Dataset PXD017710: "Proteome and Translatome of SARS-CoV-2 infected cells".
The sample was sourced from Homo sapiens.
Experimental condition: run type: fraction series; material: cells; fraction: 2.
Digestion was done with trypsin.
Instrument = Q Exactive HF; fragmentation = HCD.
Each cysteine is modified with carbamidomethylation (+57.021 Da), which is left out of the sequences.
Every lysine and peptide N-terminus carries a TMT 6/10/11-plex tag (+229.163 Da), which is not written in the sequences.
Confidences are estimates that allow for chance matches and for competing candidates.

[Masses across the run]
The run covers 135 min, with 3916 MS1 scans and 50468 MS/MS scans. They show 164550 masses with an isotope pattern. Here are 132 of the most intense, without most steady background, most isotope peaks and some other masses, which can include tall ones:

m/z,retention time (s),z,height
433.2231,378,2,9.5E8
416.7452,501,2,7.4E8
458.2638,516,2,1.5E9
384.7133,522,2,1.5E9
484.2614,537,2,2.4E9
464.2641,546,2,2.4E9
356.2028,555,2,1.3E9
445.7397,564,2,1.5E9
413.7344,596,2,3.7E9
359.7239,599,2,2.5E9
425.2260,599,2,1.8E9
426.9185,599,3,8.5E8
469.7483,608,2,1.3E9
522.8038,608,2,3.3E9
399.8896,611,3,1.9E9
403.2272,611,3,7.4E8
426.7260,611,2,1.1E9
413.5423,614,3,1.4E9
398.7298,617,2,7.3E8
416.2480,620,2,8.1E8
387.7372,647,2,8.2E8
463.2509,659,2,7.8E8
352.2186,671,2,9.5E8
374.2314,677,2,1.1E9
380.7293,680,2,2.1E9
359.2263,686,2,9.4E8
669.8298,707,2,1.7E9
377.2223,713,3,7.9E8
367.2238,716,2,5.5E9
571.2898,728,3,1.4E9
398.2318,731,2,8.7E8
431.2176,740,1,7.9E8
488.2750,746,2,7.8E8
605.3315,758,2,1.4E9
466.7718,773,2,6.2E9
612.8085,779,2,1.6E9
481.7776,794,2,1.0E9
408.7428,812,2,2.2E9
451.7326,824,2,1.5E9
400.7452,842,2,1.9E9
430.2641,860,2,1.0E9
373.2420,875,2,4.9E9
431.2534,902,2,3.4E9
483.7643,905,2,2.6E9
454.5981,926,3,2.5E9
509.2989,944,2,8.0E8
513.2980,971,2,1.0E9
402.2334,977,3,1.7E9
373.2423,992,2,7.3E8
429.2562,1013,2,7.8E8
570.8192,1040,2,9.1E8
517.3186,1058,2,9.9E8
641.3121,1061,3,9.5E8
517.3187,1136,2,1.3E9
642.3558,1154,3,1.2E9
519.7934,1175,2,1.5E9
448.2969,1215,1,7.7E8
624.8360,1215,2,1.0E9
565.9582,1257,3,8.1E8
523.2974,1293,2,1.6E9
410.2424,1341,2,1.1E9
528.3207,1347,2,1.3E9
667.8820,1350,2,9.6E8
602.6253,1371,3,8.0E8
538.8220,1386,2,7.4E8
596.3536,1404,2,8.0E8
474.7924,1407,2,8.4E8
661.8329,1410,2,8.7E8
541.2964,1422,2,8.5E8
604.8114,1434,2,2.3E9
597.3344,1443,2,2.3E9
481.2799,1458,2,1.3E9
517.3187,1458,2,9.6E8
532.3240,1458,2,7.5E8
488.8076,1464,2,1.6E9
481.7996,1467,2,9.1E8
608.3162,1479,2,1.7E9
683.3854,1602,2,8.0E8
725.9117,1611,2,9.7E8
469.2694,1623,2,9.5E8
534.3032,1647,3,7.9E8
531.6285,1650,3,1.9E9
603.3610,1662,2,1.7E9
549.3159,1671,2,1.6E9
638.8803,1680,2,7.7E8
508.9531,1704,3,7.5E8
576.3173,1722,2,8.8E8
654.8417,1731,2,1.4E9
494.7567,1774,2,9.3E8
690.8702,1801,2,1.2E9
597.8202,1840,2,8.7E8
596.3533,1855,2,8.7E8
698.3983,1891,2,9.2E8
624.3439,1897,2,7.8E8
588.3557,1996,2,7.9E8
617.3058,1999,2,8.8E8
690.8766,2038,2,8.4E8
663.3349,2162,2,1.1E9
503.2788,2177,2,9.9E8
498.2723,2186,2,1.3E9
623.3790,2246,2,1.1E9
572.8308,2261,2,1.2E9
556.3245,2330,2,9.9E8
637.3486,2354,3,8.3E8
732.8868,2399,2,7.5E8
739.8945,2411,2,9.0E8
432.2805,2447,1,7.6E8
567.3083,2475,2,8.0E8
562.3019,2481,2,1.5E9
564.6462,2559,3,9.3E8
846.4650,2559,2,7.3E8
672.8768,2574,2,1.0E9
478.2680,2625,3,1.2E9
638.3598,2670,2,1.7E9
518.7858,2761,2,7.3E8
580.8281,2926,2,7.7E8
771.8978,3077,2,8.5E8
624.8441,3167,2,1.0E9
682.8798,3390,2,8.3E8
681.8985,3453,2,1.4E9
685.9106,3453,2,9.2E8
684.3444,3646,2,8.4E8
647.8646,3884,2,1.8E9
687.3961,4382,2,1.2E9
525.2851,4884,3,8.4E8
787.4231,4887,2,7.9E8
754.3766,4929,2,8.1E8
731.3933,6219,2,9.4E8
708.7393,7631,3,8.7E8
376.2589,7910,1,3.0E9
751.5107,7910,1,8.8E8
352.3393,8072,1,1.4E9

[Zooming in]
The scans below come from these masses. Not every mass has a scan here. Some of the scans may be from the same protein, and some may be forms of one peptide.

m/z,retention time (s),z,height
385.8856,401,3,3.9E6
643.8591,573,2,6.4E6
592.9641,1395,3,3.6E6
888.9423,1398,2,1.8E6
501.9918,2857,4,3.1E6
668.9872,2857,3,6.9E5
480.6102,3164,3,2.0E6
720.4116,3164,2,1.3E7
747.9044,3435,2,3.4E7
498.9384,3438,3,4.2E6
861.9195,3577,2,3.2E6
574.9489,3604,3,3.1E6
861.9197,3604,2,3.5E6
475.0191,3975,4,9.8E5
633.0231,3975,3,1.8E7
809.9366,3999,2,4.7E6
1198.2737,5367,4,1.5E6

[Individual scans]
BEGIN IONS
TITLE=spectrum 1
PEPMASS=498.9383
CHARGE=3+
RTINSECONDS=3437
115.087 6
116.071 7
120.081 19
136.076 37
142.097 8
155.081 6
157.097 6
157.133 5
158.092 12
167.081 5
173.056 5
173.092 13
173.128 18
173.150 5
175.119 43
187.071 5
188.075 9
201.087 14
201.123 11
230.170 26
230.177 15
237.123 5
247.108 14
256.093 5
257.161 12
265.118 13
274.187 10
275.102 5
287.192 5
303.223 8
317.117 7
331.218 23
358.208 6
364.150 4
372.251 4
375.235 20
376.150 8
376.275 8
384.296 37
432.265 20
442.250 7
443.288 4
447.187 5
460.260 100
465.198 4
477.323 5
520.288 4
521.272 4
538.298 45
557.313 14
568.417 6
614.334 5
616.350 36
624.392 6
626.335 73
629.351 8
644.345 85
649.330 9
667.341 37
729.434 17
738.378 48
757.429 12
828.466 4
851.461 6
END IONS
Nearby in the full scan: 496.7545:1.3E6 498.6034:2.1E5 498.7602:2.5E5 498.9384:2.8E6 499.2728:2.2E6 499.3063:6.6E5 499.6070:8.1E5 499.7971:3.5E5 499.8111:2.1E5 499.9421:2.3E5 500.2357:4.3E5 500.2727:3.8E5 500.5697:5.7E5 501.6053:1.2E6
Peptide call: TEPSIAEYTVR - 99%
Peak labels:
y1 +R 175.12
y2 +V 274.19
y3 +T 375.24
y4 +Y 538.30
y5 +E 667.34
y6 +A 738.38
y7 +I 851.46
b1 +T 331.22
b2 +E 460.26
b3 +P 557.31
b4 +S 644.35
b5 +I 757.43
b6 +A 828.47
y1-17 158.09
y2-17 257.16
y3-17 358.21
y4-18 520.29
y4-17 521.27
y5-18 649.33
b2-18 442.25
b4-18 626.34
a1 303.22
a2 432.27
a4 616.35
a5 729.43
AE-28 internal 173.09
SI-28 internal 173.13
AE internal 201.09
SI internal 201.12
YT-28 internal 237.12
YT-18 internal 247.11
YT internal 265.12
AEY internal 364.15
AEYT internal 465.20
imm Y 136.08
intact tag 230.17

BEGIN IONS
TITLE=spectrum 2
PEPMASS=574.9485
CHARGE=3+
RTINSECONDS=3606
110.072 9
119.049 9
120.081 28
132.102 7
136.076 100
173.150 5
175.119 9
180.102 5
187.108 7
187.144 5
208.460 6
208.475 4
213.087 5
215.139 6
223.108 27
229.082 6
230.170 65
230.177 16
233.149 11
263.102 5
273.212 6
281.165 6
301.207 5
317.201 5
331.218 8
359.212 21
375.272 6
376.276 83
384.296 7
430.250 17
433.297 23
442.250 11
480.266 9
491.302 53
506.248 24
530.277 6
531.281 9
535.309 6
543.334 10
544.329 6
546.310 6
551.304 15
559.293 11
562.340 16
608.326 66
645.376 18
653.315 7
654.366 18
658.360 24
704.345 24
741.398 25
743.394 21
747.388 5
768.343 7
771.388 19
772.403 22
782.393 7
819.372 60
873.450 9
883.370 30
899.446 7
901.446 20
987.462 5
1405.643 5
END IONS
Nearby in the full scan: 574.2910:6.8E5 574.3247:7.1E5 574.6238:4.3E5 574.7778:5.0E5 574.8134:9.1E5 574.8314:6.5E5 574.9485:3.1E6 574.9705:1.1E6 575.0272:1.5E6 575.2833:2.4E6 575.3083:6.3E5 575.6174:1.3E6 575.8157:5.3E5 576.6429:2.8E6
Peptide call: EM(ox)FDDVSYDK - 99%
Peak labels:
y1 +K 376.28
y2 +D 491.30
y3 +Y 654.37
y4 +S 741.40
b1 +E 359.21
b2 +M(ox) 506.25
b3 +F 653.32
b4 +D 768.34
b5 +D 883.37
b2-64 442.25
b4-64 704.35
b5-64 819.37
a1 331.22
imm F 120.08
imm Y 136.08
intact tag 230.17
Another precursor seems to contribute: AELDNELM(ox)EGK (3+, m/z 574.97): b2 430.25, y2 433.30, b3 543.33, y3 562.34, b4 658.36, b5 772.40, b6 901.45

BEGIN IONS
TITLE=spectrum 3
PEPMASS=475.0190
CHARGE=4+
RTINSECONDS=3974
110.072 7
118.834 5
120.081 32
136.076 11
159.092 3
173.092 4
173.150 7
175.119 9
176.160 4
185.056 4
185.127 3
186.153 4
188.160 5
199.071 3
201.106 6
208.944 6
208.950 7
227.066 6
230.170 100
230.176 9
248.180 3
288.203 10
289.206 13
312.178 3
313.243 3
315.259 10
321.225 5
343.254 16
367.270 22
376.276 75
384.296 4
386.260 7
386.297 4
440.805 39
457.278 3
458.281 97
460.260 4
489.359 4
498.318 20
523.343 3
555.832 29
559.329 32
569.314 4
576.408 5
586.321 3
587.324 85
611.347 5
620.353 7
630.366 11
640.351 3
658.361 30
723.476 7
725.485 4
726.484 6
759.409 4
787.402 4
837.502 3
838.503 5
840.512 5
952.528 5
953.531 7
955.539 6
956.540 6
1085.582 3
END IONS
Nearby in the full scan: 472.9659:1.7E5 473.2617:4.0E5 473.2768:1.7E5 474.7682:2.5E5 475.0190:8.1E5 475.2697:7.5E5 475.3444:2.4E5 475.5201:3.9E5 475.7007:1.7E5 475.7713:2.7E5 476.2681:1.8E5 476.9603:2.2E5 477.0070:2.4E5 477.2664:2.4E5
Peptide call: LDEAEDDFKK - 99%
Peak labels:
y1 +K 376.28
y2^2+ +K 367.27
y3^2+ +F 440.81
y4^2+ +D 498.32
y5^2+ +D 555.83
y6^2+ +E 620.35
b1 +L 343.25
b2 +D 458.28
b3 +E 587.32
b4 +A 658.36
b5 +E 787.40
y6-18^2+ 611.35
b3-18 569.31
b4-18 640.35
a1 315.26
a3 559.33
a4 630.37
a5 759.41
imm F 120.08
intact tag 230.17

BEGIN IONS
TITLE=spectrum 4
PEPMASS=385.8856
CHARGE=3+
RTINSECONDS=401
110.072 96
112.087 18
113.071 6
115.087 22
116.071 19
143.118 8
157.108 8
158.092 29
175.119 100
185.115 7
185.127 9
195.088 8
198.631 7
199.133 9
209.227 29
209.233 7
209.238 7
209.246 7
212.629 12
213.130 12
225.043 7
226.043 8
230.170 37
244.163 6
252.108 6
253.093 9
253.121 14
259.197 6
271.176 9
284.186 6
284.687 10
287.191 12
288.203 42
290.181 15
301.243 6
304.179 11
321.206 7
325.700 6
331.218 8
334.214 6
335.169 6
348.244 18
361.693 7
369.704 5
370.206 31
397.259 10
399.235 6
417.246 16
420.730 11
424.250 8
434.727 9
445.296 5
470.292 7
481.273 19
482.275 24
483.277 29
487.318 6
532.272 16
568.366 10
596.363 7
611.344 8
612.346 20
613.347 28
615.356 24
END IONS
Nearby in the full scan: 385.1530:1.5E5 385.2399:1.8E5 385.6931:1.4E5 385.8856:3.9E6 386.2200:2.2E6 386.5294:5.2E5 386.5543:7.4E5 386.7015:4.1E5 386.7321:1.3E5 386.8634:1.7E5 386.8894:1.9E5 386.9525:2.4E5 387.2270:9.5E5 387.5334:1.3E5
Peptide call: TRHDEIR - 99%
Peak labels:
y1 +R 175.12
y2 +I 288.20
y3 +E 417.25
y4 +D 532.27
y5^2+ +H 335.17
b1 +T 331.22
b2 +R 487.32
b2^2+ 244.16
b4^2+ +HD 370.21
b5^2+ +E 434.73
y1-18 157.11
y1-17 158.09
y2-17 271.18
y3-18 399.24
b2-17 470.29
b3-17^2+ 304.18
b4-17^2+ 361.69
HD internal 253.09
imm H 110.07
imm R-17 112.09
intact tag 230.17

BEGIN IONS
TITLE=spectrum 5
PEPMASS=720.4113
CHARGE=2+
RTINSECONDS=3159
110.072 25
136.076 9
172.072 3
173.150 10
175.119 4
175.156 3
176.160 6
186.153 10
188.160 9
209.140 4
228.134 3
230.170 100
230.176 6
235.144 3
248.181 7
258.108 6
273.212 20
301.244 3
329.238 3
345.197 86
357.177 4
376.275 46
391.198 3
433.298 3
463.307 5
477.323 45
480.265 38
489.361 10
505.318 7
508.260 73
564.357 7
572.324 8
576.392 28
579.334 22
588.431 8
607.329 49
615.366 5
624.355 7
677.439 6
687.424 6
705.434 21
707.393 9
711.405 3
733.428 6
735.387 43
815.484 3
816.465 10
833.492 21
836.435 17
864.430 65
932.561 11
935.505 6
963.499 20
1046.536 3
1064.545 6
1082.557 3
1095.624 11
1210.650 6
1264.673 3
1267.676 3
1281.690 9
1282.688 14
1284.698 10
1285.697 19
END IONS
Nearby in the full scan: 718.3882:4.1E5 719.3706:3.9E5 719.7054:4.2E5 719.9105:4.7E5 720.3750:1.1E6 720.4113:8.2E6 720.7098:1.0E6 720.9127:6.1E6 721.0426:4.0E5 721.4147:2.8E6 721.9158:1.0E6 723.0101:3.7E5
Peptide call: DYVQEVTK - 99%
Peak labels:
y1 +K 376.28
y2 +T 477.32
y3 +V 576.39
y4 +E 705.43
y5 +Q 833.49
y6 +V 932.56
y7 +Y 1095.62
b1 +D 345.20
b2 +Y 508.26
b3 +V 607.33
b4 +Q 735.39
b5 +E 864.43
b6 +V 963.50
b7 +T 1064.55
y4-18 687.42
y5-18 815.48
y5-17 816.47
b7-18 1046.54
a2 480.27
a3 579.33
a4 707.39
a5 836.44
a6 935.51
parent-18^2+ 711.41
VQ internal 228.13
QE internal 258.11
VQE internal 357.18
YVQ internal 391.20
imm Y 136.08
intact tag 230.17

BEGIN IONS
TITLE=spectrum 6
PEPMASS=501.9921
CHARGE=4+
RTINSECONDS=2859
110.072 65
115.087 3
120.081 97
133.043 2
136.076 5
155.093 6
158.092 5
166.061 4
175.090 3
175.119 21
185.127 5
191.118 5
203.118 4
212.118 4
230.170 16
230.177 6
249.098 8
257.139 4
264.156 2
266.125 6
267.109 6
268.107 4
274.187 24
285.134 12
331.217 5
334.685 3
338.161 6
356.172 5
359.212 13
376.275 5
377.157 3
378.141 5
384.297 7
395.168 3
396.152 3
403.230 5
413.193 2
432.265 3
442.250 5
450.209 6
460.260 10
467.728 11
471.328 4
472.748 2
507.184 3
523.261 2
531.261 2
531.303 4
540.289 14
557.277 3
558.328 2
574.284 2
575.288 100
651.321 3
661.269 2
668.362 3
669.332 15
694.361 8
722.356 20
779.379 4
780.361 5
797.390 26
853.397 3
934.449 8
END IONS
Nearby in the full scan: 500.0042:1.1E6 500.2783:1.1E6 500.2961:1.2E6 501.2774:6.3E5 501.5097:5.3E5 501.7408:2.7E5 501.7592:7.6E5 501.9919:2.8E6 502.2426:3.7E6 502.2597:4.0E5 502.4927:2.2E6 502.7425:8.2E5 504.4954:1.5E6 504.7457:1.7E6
Peptide call: ETDFMAFHQEHEVR - 99%
Peak labels:
y1 +R 175.12
y2 +V 274.19
y3 +E 403.23
y4 +H 540.29
y5 +E 669.33
y6 +Q 797.39
y7 +H 934.45
y7^2+ 467.73
b1 +E 359.21
b2 +T 460.26
b3 +D 575.29
b4 +F 722.36
b5 +M 853.40
y1-17 158.09
y4-17 523.26
y5-18 651.32
y6-18 779.38
y6-17 780.36
b2-18 442.25
b3-18 557.28
a1 331.22
a2 432.27
a4 694.36
EH-18 internal 249.10
FH-28 internal 257.14
HQ internal 266.13
EH internal 267.11
FH internal 285.13
AFH internal 356.17
HQE-18 internal 377.16
EHE-18 internal 378.14
HQE internal 395.17
EHE internal 396.15
FHQ internal 413.19
imm H 110.07
imm F 120.08
intact tag 230.17

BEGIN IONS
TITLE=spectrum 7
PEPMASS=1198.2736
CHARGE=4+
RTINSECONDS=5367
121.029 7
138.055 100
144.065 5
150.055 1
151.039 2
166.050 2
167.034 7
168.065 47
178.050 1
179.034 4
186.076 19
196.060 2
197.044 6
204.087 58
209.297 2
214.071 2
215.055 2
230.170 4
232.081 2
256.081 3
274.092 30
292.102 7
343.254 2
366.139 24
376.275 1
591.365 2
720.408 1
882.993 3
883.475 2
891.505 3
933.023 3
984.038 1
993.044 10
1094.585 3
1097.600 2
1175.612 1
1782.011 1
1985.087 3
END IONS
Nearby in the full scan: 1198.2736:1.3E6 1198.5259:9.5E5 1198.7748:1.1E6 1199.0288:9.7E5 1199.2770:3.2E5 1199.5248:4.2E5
Peptide call: IVNETLYENTK with an N-glycan of about 3008 Da, composition not settled - 90%
Peak labels:
y1 +K 376.28
y3 +NT 591.37
y4 +E 720.41
y5 +Y 883.48
y7 +TL 1097.60
b1 +I 343.25
oxonium HexNAc fragment 138.06
oxonium HexNAc fragment 144.07
oxonium HexNAc-2H2O 168.07
oxonium HexNAc-H2O 186.08
oxonium HexNAc 204.09
oxonium NeuAc-H2O 274.09
oxonium NeuAc 292.10
oxonium HexHexNAc 366.14
Y0^2+ 891.51
Y1^2+ 993.04
Y2^2+ 1094.59
Y3^2+ 1175.61
Y0 1782.01
Y1 1985.09
intact tag 230.17

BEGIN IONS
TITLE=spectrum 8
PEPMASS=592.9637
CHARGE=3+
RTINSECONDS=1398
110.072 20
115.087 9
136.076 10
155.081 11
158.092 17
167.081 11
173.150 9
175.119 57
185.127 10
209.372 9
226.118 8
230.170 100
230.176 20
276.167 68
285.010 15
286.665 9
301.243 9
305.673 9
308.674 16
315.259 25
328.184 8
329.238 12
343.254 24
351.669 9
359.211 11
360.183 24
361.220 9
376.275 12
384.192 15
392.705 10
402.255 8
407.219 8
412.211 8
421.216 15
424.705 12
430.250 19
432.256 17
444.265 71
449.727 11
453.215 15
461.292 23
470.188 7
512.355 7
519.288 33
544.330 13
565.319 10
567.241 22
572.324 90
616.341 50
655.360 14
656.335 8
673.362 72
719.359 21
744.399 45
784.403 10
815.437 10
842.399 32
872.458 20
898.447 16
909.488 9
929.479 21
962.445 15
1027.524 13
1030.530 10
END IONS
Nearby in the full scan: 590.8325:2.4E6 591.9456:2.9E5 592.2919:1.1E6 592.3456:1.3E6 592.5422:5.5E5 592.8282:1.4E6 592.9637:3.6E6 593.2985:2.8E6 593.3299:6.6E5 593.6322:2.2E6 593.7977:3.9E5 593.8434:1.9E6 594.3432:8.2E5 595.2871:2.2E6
Peptide call: VDQM(ox)EGGAAGPSASVR - 99%
Peak labels:
y1 +R 175.12
y3 +SV 361.22
y4 +A 432.26
y5 +S 519.29
y6 +P 616.34
y6^2+ 308.67
y7 +G 673.36
y8 +A 744.40
y9 +A 815.44
y10 +G 872.46
y11 +G 929.48
b1 +V 329.24
b2 +D 444.27
b3 +Q 572.32
b4 +M(ox) 719.36
b7 +EGG 962.45
y1-17 158.09
y7-17 656.34
b4-64 655.36
b5-64 784.40
b7-64 898.45
a1 301.24
a3 544.33
GP internal 155.08
AGP internal 226.12
intact tag 230.17

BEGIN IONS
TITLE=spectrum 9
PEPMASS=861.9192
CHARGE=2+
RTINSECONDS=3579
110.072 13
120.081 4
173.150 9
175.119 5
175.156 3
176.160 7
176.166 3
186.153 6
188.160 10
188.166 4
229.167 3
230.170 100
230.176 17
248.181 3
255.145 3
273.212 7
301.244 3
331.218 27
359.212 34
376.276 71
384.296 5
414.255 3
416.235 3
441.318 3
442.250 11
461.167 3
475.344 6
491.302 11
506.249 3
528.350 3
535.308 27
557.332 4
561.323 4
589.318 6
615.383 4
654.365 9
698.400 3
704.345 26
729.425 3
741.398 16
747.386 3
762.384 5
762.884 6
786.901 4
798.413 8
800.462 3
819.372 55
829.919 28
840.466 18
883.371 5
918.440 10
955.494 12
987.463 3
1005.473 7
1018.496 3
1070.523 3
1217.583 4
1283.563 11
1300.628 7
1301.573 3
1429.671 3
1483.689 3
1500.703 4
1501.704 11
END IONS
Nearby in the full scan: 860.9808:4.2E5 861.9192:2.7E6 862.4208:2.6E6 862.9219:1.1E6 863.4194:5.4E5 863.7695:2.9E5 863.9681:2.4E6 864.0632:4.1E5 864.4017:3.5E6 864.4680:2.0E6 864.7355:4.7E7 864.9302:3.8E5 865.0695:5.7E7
The same neutral mass as scan 2, in a different charge state and at about the same time. The peaks in common include that scan's b1, b2, b5, y1, y2, y3 and y4.
Peptide call: EM(ox)FDDVSYDK - 99%
Peak labels:
y1 +K 376.28
y2 +D 491.30
y3 +Y 654.37
y4 +S 741.40
y5 +V 840.47
y6 +D 955.49
y7 +D 1070.52
y8 +F 1217.58
b1 +E 359.21
b2 +M(ox) 506.25
b5 +FDD 883.37
y9-64 1300.63
b2-64 442.25
b3-64 589.32
b4-64 704.35
b5-64 819.37
b6-64 918.44
b7-64 1005.47
b9-64 1283.56
a1 331.22
parent-64^2+ 829.92
imm F 120.08
intact tag 230.17

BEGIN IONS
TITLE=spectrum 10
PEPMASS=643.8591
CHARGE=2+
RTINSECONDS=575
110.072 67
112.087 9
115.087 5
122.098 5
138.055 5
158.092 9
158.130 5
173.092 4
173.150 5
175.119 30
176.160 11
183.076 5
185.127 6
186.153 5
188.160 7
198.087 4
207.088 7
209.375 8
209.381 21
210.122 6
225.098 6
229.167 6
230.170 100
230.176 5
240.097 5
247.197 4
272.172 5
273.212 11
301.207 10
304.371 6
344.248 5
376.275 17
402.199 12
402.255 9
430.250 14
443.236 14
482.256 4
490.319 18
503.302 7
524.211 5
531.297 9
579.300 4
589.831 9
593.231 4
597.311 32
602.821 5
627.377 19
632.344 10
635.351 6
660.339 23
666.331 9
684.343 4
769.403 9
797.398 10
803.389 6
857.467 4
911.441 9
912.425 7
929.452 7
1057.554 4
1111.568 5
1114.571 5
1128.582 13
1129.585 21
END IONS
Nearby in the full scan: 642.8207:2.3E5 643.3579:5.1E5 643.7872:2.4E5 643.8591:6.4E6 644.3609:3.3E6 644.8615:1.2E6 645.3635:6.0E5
Peptide call: AETEHNK - 99%
Peak labels:
y1 +K 376.28
y2 +N 490.32
y3 +H 627.38
y5 +TE 857.47
b1 +A 301.21
b2 +E 430.25
b3 +T 531.30
b4 +E 660.34
b5 +H 797.40
b6 +N 911.44
a1 273.21
a2 402.26
a3 503.30
a4 632.34
a5 769.40
parent-17^2+ 635.35
imm H 110.07
intact tag 230.17

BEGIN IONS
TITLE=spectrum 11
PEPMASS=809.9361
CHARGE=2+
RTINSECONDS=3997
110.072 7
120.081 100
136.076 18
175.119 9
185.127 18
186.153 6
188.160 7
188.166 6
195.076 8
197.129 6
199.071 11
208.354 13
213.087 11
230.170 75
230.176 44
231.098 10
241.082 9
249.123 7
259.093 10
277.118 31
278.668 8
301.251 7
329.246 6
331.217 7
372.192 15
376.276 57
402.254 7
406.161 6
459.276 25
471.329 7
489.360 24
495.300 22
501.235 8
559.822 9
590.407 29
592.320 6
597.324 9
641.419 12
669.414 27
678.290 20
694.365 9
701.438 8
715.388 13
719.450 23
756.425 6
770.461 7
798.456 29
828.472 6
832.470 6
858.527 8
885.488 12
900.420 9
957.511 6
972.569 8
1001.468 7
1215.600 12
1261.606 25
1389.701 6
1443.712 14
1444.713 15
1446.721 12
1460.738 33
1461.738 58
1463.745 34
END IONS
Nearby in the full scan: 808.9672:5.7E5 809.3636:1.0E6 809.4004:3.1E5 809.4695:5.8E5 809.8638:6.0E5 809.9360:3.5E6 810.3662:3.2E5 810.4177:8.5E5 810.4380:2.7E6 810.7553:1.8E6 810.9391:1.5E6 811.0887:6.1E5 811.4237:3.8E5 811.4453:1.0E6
Peptide call: no confident match

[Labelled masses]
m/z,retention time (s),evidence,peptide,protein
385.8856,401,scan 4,TRHDEIR,PTTG1IP
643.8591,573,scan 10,AETEHNK,AKAP13
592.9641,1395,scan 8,VDQM(ox)EGGAAGPSASVR,SUN1
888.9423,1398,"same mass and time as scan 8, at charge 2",VDQM(ox)EGGAAGPSASVR,SUN1
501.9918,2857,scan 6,ETDFMAFHQEHEVR,SUN1
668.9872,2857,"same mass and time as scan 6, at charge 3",ETDFMAFHQEHEVR,SUN1
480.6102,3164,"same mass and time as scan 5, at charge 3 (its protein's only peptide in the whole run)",DYVQEVTK,PDCL3 (rests on one peptide)
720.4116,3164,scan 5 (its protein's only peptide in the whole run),DYVQEVTK,PDCL3 (rests on one peptide)
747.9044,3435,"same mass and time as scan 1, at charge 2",TEPSIAEYTVR,DNAJC3
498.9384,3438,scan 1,TEPSIAEYTVR,DNAJC3
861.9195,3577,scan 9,EM(ox)FDDVSYDK,ERAP1
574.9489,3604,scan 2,EM(ox)FDDVSYDK,ERAP1
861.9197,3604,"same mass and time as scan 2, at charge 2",EM(ox)FDDVSYDK,ERAP1
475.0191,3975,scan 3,LDEAEDDFKK,DNAJC3
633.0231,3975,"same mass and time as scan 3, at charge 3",LDEAEDDFKK,DNAJC3
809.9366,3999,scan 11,unknown,-
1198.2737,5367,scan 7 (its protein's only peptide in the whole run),"IVNETLYENTK with an N-glycan of about 3008 Da, composition not settled",TSPAN8 (rests on one peptide)

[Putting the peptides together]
- Scans 1 and 3: 2 peptides of DnaJ homolog subfamily C member 3 (DNAJC3, Q13217). These scans cover residues 121-130 and 297-307 of its 504 residues.
- Scans 6 and 8: 2 peptides of SUN domain-containing protein 1 (SUN1, O94901). These scans cover residues 397-412 and 421-434 of its 785 residues.